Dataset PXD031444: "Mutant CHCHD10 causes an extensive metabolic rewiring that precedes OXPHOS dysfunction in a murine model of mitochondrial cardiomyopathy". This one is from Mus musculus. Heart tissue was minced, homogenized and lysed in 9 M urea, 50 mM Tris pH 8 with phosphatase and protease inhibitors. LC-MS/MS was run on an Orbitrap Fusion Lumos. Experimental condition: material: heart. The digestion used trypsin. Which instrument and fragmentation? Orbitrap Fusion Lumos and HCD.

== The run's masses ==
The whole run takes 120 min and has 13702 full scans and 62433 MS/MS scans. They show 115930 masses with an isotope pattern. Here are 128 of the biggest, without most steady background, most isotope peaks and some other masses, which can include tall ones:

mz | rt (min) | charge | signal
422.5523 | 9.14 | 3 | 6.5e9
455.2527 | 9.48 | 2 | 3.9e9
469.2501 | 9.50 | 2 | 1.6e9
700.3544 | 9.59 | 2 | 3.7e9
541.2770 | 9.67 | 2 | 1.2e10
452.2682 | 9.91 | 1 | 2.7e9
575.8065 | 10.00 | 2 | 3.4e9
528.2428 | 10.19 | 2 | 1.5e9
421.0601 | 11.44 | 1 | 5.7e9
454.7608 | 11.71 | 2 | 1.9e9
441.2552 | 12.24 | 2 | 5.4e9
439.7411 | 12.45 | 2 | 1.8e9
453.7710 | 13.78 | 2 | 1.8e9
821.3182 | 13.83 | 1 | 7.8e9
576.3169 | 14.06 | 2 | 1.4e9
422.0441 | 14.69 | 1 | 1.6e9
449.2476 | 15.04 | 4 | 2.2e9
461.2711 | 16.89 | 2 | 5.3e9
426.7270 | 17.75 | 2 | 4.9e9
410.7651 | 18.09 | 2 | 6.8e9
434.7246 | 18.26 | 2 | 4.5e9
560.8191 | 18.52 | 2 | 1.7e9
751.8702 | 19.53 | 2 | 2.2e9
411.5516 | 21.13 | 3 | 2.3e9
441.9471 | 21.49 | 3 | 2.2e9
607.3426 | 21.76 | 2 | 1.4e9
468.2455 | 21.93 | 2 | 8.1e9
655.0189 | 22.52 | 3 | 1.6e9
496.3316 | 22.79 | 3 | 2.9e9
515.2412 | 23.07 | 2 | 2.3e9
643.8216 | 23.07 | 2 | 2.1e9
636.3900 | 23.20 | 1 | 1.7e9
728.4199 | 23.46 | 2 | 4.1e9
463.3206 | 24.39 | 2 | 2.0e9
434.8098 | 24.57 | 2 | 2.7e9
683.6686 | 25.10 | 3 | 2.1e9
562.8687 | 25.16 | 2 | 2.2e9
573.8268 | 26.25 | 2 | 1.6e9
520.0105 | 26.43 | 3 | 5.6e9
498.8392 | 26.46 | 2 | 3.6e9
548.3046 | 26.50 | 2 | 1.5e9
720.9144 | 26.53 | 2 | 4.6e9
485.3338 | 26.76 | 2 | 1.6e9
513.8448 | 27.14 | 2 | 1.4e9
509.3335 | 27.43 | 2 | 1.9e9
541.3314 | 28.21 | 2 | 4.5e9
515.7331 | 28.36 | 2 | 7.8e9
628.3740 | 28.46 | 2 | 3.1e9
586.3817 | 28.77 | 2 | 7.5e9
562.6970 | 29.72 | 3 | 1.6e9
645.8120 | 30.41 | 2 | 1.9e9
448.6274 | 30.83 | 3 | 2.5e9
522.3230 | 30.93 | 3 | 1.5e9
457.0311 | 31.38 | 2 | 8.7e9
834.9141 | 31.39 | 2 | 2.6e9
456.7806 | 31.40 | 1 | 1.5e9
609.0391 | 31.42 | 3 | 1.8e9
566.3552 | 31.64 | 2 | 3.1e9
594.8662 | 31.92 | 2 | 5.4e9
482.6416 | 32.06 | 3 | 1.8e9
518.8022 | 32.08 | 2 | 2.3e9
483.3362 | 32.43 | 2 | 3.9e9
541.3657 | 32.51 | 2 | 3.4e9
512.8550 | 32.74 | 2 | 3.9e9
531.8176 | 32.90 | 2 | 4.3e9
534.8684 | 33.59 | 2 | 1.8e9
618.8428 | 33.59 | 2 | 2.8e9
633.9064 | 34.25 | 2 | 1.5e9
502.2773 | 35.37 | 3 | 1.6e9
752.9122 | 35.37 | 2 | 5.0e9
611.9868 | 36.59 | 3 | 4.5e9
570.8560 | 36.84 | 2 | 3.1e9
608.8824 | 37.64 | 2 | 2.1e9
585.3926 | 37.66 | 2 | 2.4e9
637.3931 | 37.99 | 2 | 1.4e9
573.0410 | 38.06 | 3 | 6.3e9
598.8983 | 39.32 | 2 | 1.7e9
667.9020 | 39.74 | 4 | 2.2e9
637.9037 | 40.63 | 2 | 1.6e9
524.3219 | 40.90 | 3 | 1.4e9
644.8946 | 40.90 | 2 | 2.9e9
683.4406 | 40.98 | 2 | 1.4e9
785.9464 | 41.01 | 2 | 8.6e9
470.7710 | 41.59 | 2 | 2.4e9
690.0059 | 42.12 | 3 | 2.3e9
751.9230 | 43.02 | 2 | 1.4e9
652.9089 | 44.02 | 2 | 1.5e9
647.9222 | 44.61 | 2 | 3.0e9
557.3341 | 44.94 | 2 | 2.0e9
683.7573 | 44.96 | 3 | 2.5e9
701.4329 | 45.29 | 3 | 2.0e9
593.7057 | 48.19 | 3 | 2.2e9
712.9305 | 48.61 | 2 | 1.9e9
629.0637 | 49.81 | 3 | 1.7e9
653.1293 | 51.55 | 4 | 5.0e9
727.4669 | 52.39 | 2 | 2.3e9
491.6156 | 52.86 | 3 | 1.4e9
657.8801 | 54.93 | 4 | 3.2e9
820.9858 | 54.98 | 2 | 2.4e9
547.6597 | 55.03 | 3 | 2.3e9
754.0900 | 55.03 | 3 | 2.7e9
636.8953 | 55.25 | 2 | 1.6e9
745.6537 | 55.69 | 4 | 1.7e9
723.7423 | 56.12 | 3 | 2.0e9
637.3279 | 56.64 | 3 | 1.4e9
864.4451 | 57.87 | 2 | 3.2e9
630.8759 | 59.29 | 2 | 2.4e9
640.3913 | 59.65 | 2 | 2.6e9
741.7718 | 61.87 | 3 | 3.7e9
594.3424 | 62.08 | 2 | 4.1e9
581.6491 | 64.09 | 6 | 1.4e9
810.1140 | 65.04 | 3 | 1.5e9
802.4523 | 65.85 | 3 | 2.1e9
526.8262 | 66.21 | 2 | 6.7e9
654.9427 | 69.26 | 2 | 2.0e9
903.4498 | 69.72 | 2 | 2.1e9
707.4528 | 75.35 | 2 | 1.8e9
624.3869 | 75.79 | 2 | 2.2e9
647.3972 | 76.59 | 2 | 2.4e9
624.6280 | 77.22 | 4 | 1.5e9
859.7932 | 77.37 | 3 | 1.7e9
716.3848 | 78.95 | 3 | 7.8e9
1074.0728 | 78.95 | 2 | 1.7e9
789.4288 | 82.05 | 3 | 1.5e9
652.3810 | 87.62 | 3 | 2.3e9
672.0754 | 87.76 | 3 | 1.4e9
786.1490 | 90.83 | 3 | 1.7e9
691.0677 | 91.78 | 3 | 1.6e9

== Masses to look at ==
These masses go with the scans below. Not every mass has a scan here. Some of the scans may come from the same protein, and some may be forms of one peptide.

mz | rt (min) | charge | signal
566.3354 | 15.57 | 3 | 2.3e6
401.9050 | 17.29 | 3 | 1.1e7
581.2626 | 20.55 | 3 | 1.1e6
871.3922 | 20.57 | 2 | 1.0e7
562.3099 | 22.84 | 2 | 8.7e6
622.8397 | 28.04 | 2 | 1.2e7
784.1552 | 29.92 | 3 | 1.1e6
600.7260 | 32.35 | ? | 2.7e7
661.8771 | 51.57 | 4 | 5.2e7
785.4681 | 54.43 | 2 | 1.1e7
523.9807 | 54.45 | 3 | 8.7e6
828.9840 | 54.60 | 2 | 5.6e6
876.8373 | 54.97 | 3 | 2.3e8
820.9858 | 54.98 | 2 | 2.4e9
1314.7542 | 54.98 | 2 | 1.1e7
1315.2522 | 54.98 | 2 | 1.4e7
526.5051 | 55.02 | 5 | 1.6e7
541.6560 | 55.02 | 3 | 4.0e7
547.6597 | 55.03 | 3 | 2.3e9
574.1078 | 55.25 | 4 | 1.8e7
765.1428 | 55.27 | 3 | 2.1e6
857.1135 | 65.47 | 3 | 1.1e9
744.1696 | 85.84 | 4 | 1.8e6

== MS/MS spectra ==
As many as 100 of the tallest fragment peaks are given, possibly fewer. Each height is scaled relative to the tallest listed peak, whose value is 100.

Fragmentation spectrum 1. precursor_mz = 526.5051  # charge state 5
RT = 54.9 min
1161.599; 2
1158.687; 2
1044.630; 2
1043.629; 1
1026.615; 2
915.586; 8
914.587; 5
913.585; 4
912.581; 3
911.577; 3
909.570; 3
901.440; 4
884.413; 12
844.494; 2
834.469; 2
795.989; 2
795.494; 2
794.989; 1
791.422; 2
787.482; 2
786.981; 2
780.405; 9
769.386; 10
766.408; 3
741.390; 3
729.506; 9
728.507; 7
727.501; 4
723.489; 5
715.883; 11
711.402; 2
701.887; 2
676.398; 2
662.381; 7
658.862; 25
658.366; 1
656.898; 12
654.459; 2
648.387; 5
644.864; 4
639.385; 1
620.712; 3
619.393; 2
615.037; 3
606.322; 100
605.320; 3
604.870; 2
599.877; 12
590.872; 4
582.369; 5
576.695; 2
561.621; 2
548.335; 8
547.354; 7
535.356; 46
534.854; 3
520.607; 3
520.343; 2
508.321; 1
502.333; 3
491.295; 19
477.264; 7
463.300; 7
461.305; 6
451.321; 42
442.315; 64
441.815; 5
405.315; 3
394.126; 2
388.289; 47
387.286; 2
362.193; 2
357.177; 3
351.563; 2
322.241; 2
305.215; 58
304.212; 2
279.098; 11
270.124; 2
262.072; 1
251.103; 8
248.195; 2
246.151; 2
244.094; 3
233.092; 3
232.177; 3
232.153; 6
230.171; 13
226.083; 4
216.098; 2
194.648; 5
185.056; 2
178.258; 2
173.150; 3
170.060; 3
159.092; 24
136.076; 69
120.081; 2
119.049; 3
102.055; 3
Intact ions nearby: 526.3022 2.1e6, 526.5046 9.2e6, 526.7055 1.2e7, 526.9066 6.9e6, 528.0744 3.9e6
Putative IDs:
1. (+304.21)-WDYDK(+304.21)NEWK(+304.21)K(+304.21) 0.99
Marked peaks: immonium E at 102.055; immonium Y at 136.076; immonium W at 159.092; internal NE-CO at 216.098; internal NE-H2O at 226.083; internal NE at 244.094; internal DY-CO at 251.103; internal DY at 279.098; intact tag at 305.215; internal DYD at 394.126; y2 2+ at 442.315; y1 at 451.321; a1 at 463.300; b1 at 491.295; internal DK(+304.21)-CO at 520.343; y3 2+ at 535.356; internal K(+304.21)N at 547.354; internal DK(+304.21) at 548.335; y6 3+ at 582.369; y4-H2O 2+ at 590.872; y4 2+ at 599.877; b2 at 606.322; internal WK(+304.21) at 619.393; y7 3+ at 620.712; y5-NH3 2+ at 648.387; y5 2+ at 656.898; b5 2+ at 658.862; internal DK(+304.21)N at 662.381; internal K(+304.21)NE at 676.398; internal YDK(+304.21) at 711.402; b6 2+ at 715.883; a3 at 741.390; b3 at 769.386; b7 2+ at 780.405; internal DK(+304.21)NE at 791.422; b4 at 884.413

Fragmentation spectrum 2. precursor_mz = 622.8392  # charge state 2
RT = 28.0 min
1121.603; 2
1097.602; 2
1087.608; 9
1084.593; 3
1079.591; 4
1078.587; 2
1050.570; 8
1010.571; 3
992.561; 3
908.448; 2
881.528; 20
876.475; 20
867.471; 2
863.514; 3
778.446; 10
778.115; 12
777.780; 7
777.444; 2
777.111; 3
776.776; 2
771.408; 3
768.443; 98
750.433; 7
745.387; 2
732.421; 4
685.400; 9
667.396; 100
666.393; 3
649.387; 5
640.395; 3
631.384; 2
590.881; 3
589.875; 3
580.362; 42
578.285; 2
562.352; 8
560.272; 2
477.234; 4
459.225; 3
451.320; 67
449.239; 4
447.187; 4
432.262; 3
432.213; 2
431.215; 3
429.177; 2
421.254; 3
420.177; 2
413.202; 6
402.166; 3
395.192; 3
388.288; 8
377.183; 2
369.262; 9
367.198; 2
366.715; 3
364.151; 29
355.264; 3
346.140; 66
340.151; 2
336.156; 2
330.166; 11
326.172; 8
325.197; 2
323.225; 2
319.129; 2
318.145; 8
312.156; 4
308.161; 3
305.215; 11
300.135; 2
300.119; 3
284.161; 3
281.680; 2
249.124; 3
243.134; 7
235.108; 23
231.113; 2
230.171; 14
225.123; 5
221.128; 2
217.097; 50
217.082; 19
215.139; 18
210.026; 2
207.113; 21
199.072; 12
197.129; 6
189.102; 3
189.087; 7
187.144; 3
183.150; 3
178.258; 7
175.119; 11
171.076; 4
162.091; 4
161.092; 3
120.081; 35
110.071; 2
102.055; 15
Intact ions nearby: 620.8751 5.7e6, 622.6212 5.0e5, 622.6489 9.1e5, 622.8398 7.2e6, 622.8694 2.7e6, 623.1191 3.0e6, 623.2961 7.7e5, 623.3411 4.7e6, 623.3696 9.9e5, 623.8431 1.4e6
Putative IDs:
1. FSELTSEK(+304.21) 0.99
Marked peaks: immonium E at 102.055; immonium F at 120.081; internal TS-CO at 161.092; internal TS-H2O at 171.076; internal LT-CO at 187.144; internal TS at 189.087; internal LT-H2O at 197.129; internal SE-H2O at 199.072; a2 at 207.113; internal LT at 215.139; internal SE at 217.082; b2-H2O at 217.097; internal EL-H2O at 225.123; b2 at 235.108; internal EL at 243.134; intact tag at 305.215; internal SEL-H2O at 312.156; internal SEL at 330.166; a3 at 336.156; b3-H2O at 346.140; b3 at 364.151; internal SELT at 431.215; y5-H2O 2+ at 432.262; a4 at 449.239; y1 at 451.320; b4-H2O at 459.225; b4 at 477.234; b5-H2O at 560.272; y2-H2O at 562.352; b5 at 578.285; y2 at 580.362; y3-H2O at 649.387; y3 at 667.396; y4-H2O at 750.433; y4 at 768.443; y5-H2O at 863.514; y5 at 881.528; y6-H2O at 992.561; y6 at 1010.571; y7-H2O at 1079.591; y7 at 1097.602

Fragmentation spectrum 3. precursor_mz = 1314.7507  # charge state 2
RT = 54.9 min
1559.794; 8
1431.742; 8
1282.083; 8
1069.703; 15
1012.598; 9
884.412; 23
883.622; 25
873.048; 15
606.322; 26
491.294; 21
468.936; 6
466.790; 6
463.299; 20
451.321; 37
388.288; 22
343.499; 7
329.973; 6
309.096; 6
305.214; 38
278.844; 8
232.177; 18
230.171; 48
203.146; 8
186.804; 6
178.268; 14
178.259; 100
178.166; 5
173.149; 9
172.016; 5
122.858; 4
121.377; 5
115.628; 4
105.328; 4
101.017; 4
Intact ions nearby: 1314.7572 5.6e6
Same neutral mass as scan 1, in a different charge state and at about the same time. Recurring here: scan 1's b1, b2, b4 and y1.
Putative IDs:
1. (+304.21)-WDYDK(+304.21)NEWK(+304.21)K(+304.21) 0.99
Marked peaks: intact tag at 305.214; y1 at 451.321; a1 at 463.299; b1 at 491.294; b2 at 606.322; y6 2+ at 873.048; y2 at 883.622; b4 at 884.412; y3 at 1069.703; b7 at 1559.794

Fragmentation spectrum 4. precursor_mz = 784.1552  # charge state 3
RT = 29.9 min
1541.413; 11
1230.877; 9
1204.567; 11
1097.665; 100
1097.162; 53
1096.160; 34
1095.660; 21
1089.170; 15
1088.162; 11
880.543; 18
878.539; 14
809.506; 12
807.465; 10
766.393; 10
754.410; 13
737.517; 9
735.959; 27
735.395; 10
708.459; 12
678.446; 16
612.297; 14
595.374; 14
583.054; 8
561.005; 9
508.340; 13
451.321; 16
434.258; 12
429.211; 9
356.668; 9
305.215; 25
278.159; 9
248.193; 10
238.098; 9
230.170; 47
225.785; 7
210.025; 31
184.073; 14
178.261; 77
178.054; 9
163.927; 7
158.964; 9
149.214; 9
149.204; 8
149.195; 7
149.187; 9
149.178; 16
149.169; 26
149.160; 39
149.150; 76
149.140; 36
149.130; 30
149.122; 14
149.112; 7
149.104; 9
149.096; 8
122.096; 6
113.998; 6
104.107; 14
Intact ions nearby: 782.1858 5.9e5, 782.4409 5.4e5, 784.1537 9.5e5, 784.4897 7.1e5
Putative IDs:
1. (+304.21)-K(+304.21)AK(+304.21)DDATLSGK(+304.21) 0.90
Marked peaks: intact tag at 305.215; y1 at 451.321; y2 at 508.340; y3 at 595.374; b4 2+ at 678.446; y4 at 708.459; b5 2+ at 735.959; b1 at 737.517; y10 2+ at 807.465; y5 at 809.506; b8 2+ at 878.539; y6 at 880.543

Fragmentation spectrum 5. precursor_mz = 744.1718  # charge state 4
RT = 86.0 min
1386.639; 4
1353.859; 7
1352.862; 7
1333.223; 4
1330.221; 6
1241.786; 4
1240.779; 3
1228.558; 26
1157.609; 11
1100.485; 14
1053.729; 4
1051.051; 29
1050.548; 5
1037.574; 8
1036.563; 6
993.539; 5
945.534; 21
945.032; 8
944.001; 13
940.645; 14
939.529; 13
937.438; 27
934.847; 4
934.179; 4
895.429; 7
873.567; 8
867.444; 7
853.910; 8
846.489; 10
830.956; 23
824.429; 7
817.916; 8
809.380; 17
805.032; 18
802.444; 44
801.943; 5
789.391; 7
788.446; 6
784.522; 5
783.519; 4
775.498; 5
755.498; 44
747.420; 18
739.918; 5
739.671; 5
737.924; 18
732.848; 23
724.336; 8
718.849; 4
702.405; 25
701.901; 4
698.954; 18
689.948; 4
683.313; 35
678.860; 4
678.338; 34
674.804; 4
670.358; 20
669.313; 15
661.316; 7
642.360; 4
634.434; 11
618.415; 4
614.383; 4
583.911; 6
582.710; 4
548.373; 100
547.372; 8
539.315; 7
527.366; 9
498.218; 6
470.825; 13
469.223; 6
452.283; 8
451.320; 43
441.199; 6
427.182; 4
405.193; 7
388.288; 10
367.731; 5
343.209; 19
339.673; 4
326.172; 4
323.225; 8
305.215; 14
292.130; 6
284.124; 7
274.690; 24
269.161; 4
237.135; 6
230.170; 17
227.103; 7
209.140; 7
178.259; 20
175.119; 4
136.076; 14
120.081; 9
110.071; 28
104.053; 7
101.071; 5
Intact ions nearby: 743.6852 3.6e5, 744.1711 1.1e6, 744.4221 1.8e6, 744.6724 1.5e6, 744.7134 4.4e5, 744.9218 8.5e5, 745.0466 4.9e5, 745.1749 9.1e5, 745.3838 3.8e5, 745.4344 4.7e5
Putative IDs:
1. (+304.21)-GSNDMQYQHVIETLIGK(+304.21)K(+304.21) 0.99
Marked peaks: immonium Q at 101.071; immonium M at 104.053; immonium H at 110.071; immonium Y at 136.076; intact tag at 305.215; y1 at 451.320; y3 2+ at 470.825; y4 2+ at 527.366; y10 3+ at 582.710; y5 2+ at 583.911; y6 2+ at 634.434; b4-NH3 at 661.316; b9-NH3 2+ at 674.804; b4 at 678.338; b9 2+ at 683.313; y7-H2O 2+ at 689.948; y7 2+ at 698.954; b10-NH3 2+ at 724.336; b10 2+ at 732.848; prec-H2O 4+ at 739.671; prec-NH3 4+ at 739.918; y8 2+ at 755.498; b11 2+ at 789.391; y9 2+ at 805.032; b5 at 809.380; b12 2+ at 853.910; y10 2+ at 873.567; b13-H2O 2+ at 895.429; b6 at 937.438; y3 at 940.645; y4 at 1053.729; b8 at 1228.558

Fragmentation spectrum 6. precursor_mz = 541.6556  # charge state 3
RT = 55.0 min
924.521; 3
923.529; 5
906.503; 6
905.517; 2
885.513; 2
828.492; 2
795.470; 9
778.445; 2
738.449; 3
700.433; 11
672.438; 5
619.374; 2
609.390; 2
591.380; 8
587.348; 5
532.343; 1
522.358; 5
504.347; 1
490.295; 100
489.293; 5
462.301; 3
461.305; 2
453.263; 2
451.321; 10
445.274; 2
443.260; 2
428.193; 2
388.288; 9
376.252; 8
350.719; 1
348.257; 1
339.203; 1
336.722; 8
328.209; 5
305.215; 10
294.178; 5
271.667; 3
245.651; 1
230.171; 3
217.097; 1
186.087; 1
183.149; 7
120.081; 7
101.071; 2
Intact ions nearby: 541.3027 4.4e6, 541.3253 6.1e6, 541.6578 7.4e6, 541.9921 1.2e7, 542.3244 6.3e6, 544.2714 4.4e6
Putative IDs:
1. (+304.21)-ANPIQGFS(-18.01)AK(+304.21) 0.85
2. anything else 0.15
Marked peaks: immonium Q at 101.071; immonium F at 120.081; internal QG at 186.087; internal FS(-18.01) at 217.097; intact tag at 305.215; internal PIQ at 339.203; a1 at 348.257; b1 at 376.252; y1 at 451.321; y6-H2O 2+ at 453.263; a2 at 462.301; b2 at 490.295; y2-H2O at 504.347; y2 at 522.358; b3 at 587.348; y3 at 591.380; a4 at 672.438; b4 at 700.433; y4 at 738.449; y5-NH3 at 778.445; y5 at 795.470; b5 at 828.492; b6 at 885.513; y6-H2O at 905.517; y6-NH3 at 906.503; y6 at 923.529

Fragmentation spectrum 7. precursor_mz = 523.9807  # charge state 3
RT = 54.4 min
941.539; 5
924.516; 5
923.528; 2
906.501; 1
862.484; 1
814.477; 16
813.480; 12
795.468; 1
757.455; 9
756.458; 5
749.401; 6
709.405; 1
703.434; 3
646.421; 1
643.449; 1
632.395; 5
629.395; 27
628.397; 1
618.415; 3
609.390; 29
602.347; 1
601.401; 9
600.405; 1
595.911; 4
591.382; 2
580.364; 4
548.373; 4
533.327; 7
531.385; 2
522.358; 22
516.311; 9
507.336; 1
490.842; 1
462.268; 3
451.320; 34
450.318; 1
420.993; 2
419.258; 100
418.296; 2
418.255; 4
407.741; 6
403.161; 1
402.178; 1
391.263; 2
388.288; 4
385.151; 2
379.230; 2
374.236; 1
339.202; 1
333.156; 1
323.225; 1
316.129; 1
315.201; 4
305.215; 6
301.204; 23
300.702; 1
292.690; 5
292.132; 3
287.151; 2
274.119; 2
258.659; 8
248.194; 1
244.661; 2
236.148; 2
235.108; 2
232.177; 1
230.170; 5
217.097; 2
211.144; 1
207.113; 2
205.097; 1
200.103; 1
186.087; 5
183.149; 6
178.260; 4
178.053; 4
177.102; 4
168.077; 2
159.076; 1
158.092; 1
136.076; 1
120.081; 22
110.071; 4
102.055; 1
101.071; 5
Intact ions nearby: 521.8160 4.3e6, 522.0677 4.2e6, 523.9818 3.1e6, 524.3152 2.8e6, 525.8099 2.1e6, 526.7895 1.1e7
Putative IDs:
1. (+304.21)-NPIQGFSAK(+304.21) 0.99
Marked peaks: immonium Q at 101.071; immonium F at 120.081; internal QG-CO at 158.092; internal SA at 159.076; internal GF-CO at 177.102; internal PI-CO at 183.149; internal QG at 186.087; internal GF at 205.097; internal FS-CO at 207.113; internal PI at 211.144; internal FS-H2O at 217.097; internal FS at 235.108; internal GFS-H2O at 274.119; internal GFS at 292.132; intact tag at 305.215; internal QGF at 333.156; internal PIQ at 339.202; a1 at 391.263; b1 at 419.258; y1 at 451.320; y6-H2O 2+ at 462.268; b2 at 516.311; y2 at 522.358; y3-H2O at 591.382; a3 at 601.401; y3 at 609.390; b3 at 629.395; y4 at 756.458; b4 at 757.455; y5-H2O at 795.468; y5 at 813.480; b5 at 814.477; y6-H2O at 923.528; y6-NH3 at 924.516; y6 at 941.539

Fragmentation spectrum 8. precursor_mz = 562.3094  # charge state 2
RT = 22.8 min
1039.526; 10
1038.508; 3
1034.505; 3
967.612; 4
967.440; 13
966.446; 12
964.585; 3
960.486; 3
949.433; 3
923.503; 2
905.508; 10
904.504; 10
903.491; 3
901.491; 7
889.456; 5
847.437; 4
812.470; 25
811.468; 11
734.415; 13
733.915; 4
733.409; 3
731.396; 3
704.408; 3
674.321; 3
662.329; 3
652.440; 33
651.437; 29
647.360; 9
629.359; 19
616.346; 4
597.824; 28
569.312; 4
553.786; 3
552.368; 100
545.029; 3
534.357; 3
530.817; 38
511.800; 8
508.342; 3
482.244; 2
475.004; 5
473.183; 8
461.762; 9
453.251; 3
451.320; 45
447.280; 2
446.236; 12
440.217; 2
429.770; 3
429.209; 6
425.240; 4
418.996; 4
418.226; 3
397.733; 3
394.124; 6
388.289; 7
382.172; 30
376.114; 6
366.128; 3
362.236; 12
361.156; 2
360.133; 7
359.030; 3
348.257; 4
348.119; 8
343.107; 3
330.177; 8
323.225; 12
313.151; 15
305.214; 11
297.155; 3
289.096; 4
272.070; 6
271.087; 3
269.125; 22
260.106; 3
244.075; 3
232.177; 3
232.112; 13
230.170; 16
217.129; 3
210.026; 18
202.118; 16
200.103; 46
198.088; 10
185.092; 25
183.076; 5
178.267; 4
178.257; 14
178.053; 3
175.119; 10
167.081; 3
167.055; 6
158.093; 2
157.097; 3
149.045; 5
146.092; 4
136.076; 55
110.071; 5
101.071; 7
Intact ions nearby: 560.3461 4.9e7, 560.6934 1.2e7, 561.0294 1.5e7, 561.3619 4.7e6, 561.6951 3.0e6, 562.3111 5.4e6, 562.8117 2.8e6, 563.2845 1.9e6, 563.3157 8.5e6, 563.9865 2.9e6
Putative IDs:
1. (+42.01)-AAQC(+57.02)VTK(+304.21) 0.99
Marked peaks: immonium Q at 101.071; a2 at 157.097; b2-H2O at 167.081; b2 at 185.092; intact tag at 305.214; b3 at 313.151; internal AQC(+57.02) at 360.133; internal C(+57.02)VT at 361.156; y1 at 451.320; b4 at 473.183; y2-H2O at 534.357; y2 at 552.368; y3 at 651.437; y4 at 811.468

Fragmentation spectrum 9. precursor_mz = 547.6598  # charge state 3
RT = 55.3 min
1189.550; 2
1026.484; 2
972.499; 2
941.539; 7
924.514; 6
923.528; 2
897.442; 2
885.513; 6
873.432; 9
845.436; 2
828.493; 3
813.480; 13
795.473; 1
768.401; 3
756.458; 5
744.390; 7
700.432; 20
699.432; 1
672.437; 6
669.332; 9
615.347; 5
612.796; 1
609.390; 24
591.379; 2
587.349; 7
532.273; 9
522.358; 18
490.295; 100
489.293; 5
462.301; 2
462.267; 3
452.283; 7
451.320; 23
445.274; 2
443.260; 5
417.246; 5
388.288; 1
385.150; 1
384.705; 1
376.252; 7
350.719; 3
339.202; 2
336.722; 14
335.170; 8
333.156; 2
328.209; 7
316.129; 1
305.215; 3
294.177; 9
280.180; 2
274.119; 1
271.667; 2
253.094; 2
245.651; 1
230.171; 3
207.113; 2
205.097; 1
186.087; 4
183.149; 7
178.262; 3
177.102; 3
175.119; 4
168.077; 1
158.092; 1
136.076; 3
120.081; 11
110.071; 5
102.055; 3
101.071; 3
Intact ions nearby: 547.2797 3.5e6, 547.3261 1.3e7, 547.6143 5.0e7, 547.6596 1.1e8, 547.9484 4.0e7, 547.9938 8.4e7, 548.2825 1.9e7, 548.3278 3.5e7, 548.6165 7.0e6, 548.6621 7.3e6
Compared with scan 6, this peptide measures about 18.01 Da heavier. Shared peaks include scan 6's b1, b2, b3, b4, b5, b6, y1 and y2. Moved by the same mass: that scan's y3 to 609.390, y4 to 756.458, y5 to 813.480, y6 to 941.539.
Putative IDs:
1. (+304.21)-ANPIQGFSAK(+304.21) 0.99
Marked peaks: immonium Q at 101.071; immonium F at 120.081; internal QG-CO at 158.092; internal GF-CO at 177.102; internal QG at 186.087; internal GF at 205.097; intact tag at 305.215; internal QGF at 333.156; internal PIQ at 339.202; b1 at 376.252; y1 at 451.320; y6-H2O 2+ at 462.267; a2 at 462.301; b2 at 490.295; y2 at 522.358; b3 at 587.349; y3-H2O at 591.379; y3 at 609.390; a4 at 672.437; b4 at 700.432; y4 at 756.458; y5-H2O at 795.473; y5 at 813.480; b5 at 828.493; b6 at 885.513; y6-H2O at 923.528; y6-NH3 at 924.514; y6 at 941.539
Probably co-isolated: (+304.21)-FYEEVHDLER, charge 3, m/z 547.61; its peaks: y1 at 175.119; y3 at 417.246; y4 at 532.273; b2 at 615.347; y5 at 669.332; b3 at 744.390; y6 at 768.401; b4 at 873.432; y7 at 897.442; b5 at 972.499; y8 at 1026.484; y9 at 1189.550

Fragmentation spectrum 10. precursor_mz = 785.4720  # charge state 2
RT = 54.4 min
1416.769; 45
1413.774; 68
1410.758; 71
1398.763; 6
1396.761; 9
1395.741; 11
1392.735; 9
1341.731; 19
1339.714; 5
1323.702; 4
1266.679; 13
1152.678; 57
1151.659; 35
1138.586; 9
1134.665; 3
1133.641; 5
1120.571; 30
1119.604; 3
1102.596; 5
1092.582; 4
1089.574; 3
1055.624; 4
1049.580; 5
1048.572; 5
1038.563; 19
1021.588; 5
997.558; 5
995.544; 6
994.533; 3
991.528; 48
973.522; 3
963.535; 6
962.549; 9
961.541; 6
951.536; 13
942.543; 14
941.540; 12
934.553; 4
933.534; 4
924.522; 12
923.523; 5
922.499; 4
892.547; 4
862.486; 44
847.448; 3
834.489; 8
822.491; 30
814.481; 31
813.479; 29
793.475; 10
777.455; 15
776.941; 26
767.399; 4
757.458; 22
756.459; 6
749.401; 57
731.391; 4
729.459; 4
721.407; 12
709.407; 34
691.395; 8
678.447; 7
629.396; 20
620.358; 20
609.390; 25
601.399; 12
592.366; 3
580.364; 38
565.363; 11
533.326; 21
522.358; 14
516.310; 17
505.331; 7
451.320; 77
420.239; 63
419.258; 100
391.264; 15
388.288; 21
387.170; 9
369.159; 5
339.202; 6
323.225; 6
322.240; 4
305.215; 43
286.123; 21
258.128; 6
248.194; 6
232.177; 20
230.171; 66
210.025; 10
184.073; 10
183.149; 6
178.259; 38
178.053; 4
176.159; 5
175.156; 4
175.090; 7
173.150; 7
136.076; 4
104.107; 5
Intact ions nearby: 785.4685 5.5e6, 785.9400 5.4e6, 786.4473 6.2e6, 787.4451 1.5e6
Same neutral mass as scan 7, at another charge and at about the same time. The peaks in common include scan 7's b4, b5, y1, y2, y3, y4, y5 and y6.
Putative IDs:
1. (+304.21)-NPIQGFSAK(+304.21) 0.90
Marked peaks: intact tag at 305.215; internal PIQ at 339.202; a1 at 391.264; b1 at 419.258; y1 at 451.320; y2-NH3 at 505.331; b2 at 516.310; y2 at 522.358; y3-NH3 at 592.366; a3 at 601.399; y3 at 609.390; b3 at 629.396; a4 at 729.459; y4 at 756.459; b4 at 757.458; y5 at 813.479; b5 at 814.481; y6-H2O at 923.523; y6-NH3 at 924.522; y6 at 941.540; y6 isotope at 942.543; b6 at 961.541; b7 at 1048.572; b7 isotope at 1049.580; b8-NH3 at 1102.596; b8 at 1119.604

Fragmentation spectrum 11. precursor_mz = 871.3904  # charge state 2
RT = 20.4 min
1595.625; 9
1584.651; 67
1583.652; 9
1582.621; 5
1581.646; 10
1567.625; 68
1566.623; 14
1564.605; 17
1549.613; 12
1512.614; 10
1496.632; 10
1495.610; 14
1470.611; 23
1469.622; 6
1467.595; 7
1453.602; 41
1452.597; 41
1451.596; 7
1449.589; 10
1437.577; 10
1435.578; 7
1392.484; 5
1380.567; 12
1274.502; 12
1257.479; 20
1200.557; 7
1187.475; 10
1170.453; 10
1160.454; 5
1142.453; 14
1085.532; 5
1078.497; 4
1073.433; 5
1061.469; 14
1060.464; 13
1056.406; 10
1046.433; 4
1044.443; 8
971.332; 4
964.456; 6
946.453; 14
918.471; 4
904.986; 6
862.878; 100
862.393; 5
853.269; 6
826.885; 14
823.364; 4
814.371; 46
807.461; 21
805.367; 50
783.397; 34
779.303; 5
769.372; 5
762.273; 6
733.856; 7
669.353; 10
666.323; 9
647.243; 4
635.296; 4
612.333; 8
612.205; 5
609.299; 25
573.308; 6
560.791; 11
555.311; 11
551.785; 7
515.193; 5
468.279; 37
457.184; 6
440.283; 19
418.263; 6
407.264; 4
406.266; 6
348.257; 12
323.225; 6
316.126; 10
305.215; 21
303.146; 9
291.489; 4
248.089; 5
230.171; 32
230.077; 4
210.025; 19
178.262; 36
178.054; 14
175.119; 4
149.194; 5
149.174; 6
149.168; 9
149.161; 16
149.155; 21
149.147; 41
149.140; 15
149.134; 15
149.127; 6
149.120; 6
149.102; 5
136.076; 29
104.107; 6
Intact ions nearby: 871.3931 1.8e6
Putative IDs:
1. (+304.21)-YSGGNYRDNYDN 0.99
Marked peaks: immonium Y at 136.076; y2-H2O at 230.077; y2 at 248.089; intact tag at 305.215; internal SGGN at 316.126; a1 at 440.283; b1 at 468.279; b7 2+ at 551.785; b2 at 555.311; b8 2+ at 609.299; b3 at 612.333; b9 2+ at 666.323; b4 at 669.353; y6-NH3 at 779.303; b5 at 783.397; b11 2+ at 805.367; prec-H2O 2+ at 862.393; prec-NH3 2+ at 862.878; a6 at 918.471; b6 at 946.453; y8-NH3 at 1056.406; y8 at 1073.433; b7-NH3 at 1085.532; y10-NH3 at 1170.453; y10 at 1187.475; b8-NH3 at 1200.557; y11-NH3 at 1257.479; y11 at 1274.502

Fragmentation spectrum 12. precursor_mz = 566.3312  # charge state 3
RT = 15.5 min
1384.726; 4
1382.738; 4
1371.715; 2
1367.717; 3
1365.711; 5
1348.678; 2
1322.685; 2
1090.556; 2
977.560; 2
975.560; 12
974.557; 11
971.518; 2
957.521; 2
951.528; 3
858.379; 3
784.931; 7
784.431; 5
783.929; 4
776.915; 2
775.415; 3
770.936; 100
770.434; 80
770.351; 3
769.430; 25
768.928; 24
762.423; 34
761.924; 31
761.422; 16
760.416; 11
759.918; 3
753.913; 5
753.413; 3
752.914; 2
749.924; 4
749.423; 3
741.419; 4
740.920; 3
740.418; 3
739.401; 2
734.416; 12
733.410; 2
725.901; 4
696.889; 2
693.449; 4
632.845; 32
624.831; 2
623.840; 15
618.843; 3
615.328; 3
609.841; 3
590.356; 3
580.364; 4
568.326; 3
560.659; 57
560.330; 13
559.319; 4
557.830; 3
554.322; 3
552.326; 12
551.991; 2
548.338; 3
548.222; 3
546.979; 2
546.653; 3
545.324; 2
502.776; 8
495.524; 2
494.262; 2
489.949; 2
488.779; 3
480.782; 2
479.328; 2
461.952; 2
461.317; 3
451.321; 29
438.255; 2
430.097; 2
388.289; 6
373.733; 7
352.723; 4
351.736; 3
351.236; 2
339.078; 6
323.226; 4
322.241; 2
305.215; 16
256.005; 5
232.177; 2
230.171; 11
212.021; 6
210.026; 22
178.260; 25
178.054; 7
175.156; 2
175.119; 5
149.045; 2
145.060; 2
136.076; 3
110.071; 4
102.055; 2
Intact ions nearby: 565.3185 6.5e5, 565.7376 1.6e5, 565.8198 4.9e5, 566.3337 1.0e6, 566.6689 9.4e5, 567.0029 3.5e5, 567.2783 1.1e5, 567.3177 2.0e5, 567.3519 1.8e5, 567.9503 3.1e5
Putative IDs:
1. (+304.21)-REREEIEK(+304.21) 0.90
Marked peaks: immonium E at 102.055; intact tag at 305.215; b3 2+ at 373.733; b4 2+ at 438.255; y1 at 451.321; b1 at 461.317; b5-NH3 2+ at 494.262; b5 2+ at 502.776; y6 2+ at 554.322; b6 2+ at 559.319; prec-H2O 3+ at 560.330; prec-NH3 3+ at 560.659; y2 at 580.364; b2 at 590.356; y7-H2O 2+ at 609.841; b7-NH3 2+ at 615.328; y7 2+ at 618.843; b7 2+ at 623.840; y3 at 693.449; y5 at 951.528

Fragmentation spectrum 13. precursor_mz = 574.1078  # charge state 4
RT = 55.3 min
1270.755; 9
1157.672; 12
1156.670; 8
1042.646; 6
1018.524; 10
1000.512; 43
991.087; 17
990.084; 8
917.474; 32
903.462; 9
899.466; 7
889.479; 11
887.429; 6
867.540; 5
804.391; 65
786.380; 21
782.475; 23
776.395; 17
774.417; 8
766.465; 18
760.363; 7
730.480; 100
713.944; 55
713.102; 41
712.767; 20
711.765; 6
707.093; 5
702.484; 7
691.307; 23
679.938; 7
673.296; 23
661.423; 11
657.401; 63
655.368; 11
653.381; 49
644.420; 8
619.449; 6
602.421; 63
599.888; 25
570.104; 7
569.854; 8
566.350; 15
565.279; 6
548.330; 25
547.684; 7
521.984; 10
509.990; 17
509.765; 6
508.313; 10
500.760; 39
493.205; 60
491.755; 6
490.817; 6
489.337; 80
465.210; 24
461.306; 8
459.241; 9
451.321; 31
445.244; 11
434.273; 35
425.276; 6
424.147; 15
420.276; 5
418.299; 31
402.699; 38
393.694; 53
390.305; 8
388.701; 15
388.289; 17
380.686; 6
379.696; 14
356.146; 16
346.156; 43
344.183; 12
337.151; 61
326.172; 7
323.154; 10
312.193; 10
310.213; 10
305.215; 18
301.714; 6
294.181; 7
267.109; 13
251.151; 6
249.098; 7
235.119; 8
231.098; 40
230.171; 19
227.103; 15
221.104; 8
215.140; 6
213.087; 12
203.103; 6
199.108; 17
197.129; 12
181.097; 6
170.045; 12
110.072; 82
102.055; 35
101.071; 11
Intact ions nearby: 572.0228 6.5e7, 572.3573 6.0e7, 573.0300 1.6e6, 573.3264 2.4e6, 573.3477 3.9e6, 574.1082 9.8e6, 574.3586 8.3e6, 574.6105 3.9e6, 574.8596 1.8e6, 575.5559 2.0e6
Putative IDs:
1. (+304.21)-IAIQHLDK(+304.21)ISDK(+304.21) 0.99
Marked peaks: immonium Q at 101.071; immonium H at 110.072; intact tag at 305.215; a1 at 390.305; b1 at 418.299; b5 2+ at 434.273; y1 at 451.321; b2 at 489.337; b6 2+ at 490.817; b8 3+ at 509.990; y8 3+ at 521.984; b9 3+ at 547.684; b7 2+ at 548.330; y2 at 566.350; prec-NH3 4+ at 569.854; prec-NH3 4+ isotope at 570.104; y5 2+ at 599.888; b3 at 602.421; y3 at 653.381; y6 2+ at 657.401; internal LDK(+304.21) at 661.423; a4 at 702.484; y7 2+ at 713.944; b4 at 730.480; y4 at 766.465; y8 2+ at 782.475; b5 at 867.540

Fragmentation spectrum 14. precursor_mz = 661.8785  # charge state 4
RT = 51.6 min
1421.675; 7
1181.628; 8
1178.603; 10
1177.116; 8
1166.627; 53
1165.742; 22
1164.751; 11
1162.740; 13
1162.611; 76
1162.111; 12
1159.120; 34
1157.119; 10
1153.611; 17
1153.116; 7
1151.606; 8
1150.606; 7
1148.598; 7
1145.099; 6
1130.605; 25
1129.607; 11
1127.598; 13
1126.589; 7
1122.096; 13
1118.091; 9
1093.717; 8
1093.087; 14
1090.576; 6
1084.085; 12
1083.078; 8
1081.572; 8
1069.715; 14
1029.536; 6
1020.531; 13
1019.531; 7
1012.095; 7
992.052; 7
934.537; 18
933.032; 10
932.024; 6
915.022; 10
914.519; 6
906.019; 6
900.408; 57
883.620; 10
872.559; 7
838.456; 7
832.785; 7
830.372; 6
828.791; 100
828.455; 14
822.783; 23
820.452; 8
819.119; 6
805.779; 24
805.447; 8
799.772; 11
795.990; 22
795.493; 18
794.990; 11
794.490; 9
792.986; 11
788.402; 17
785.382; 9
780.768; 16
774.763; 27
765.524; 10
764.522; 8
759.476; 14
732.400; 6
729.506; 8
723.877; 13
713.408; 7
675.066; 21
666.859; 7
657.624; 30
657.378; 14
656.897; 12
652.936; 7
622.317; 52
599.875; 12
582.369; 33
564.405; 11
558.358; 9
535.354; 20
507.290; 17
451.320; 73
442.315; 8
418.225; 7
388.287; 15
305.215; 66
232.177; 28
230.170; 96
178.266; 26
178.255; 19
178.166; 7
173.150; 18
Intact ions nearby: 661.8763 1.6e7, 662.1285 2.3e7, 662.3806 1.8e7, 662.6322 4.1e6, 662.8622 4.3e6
Relative to scan 1, this peptide measures about 16.00 Da heavier. The peaks in common include that scan's y1, y2 2+, y3 2+, y4 2+, y5 2+ and y6 3+. Shifted by that mass, divided by the ion's charge: that scan's b1 to 507.290, b2 to 622.317, b3 to 785.382, b4 to 900.408, b5 2+ to 666.859.
Putative IDs:
1. (+304.21)-W(+15.99)DYDK(+304.21)NEWK(+304.21)K(+304.21) 0.90
Marked peaks: intact tag at 305.215; y2 2+ at 442.315; y1 at 451.320; b1 at 507.290; y3 2+ at 535.354; y6 3+ at 582.369; y4 2+ at 599.875; b2 at 622.317; y5 2+ at 656.897; prec-H2O 4+ at 657.378; prec-NH3 4+ at 657.624; b5 2+ at 666.859; y8 3+ at 675.066; y9 3+ at 713.408; b6 2+ at 723.877; b3 at 785.382; b7 2+ at 788.402; y2 at 883.620; b4 at 900.408; y8 2+ at 1012.095

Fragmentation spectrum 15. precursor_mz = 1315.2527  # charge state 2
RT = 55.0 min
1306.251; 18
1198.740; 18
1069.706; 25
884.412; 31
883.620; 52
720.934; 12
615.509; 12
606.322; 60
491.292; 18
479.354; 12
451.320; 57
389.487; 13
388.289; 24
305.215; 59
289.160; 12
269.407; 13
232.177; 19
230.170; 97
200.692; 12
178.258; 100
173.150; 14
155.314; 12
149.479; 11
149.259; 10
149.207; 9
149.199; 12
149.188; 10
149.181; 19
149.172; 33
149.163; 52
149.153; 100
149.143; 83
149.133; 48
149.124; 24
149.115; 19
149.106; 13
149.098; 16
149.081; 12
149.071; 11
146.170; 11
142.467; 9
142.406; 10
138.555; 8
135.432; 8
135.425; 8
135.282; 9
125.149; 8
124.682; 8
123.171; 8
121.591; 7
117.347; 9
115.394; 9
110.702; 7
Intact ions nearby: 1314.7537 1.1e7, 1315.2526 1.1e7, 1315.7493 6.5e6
Putative IDs:
1. (+304.21)-WDYDK(+304.21)NEWK(+304.21)K(+304.21) with an M+1 precursor 0.95
Marked peaks: intact tag at 305.215; y1 at 451.320; b1 at 491.292; b2 at 606.322; y2 at 883.620; b4 at 884.412; y3 at 1069.706; y4 at 1198.740; prec-NH3 2+ at 1306.251

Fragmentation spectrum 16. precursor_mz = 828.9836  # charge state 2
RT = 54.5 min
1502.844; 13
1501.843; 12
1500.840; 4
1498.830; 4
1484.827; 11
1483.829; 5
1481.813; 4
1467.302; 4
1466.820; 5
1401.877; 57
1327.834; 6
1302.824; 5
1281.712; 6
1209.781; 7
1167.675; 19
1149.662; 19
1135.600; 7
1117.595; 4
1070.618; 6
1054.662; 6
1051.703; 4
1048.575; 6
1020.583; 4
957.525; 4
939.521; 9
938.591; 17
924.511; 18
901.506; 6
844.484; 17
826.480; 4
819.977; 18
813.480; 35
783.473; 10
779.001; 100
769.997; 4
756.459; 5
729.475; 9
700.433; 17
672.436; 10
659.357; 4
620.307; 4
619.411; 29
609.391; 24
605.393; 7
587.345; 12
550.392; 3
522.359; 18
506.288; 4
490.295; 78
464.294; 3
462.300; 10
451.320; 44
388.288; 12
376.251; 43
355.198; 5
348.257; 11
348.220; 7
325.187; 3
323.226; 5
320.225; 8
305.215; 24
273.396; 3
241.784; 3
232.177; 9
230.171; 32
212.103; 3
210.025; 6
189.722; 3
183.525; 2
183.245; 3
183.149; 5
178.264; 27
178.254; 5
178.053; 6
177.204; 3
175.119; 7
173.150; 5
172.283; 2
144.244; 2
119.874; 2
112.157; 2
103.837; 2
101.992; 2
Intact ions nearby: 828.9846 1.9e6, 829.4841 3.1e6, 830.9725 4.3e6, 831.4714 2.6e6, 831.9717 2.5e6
Putative IDs: none found

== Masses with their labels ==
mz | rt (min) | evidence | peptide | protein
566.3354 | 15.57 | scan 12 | (+304.21)-REREEIEK(+304.21) | Pdap1
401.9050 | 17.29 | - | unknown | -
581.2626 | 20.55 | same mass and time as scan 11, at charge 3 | (+304.21)-YSGGNYRDNYDN | Rbm3
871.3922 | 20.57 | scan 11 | (+304.21)-YSGGNYRDNYDN | Rbm3
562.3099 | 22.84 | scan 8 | (+42.01)-AAQC(+57.02)VTK(+304.21) | Cpne3
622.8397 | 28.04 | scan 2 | FSELTSEK(+304.21) | Cct5
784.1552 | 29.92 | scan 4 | (+304.21)-K(+304.21)AK(+304.21)DDATLSGK(+304.21) | Pdap1
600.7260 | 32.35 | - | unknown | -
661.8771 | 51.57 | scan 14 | (+304.21)-W(+15.99)DYDK(+304.21)NEWK(+304.21)K(+304.21) | Cox4i1
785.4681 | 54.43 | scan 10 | (+304.21)-NPIQGFSAK(+304.21) | Cox4i1
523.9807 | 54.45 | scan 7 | (+304.21)-NPIQGFSAK(+304.21) | Cox4i1
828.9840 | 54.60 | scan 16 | unknown | -
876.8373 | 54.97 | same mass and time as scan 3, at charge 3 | (+304.21)-WDYDK(+304.21)NEWK(+304.21)K(+304.21) | Cox4i1
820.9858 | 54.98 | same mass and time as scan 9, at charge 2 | (+304.21)-ANPIQGFSAK(+304.21) | Cox4i1
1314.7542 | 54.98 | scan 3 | (+304.21)-WDYDK(+304.21)NEWK(+304.21)K(+304.21) | Cox4i1
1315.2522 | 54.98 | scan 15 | (+304.21)-WDYDK(+304.21)NEWK(+304.21)K(+304.21) with an M+1 precursor | Cox4i1
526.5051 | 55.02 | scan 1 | (+304.21)-WDYDK(+304.21)NEWK(+304.21)K(+304.21) | Cox4i1
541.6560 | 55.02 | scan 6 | (+304.21)-ANPIQGFS(-18.01)AK(+304.21) | Cox4i1
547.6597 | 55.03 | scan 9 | (+304.21)-ANPIQGFSAK(+304.21) | Cox4i1
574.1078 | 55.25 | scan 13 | (+304.21)-IAIQHLDK(+304.21)ISDK(+304.21) | Cct5
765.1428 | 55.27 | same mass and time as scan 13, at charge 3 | (+304.21)-IAIQHLDK(+304.21)ISDK(+304.21) | Cct5
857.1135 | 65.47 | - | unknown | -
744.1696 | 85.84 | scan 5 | (+304.21)-GSNDMQYQHVIETLIGK(+304.21)K(+304.21) | Cct5

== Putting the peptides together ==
- Scans 1, 3, 6, 7, 9, 10, 14 and 15: 3 peptides of Cytochrome c oxidase subunit 4 isoform 1, mitochondrial (Cox4i1, P19783). These scans cover residues 150-169 of its 169 residues.
- Scans 2, 5 and 13: 3 peptides of T-complex protein 1 subunit epsilon (Cct5, P80316). These scans cover residues 143-154, 345-352 and 497-514 of its 541 residues.
- Scans 4 and 12: 2 peptides of 28 kDa heat- and acid-stable phosphoprotein (Pdap1, Q3UHX2). These scans cover residues 110-117 and 162-172 of its 181 residues.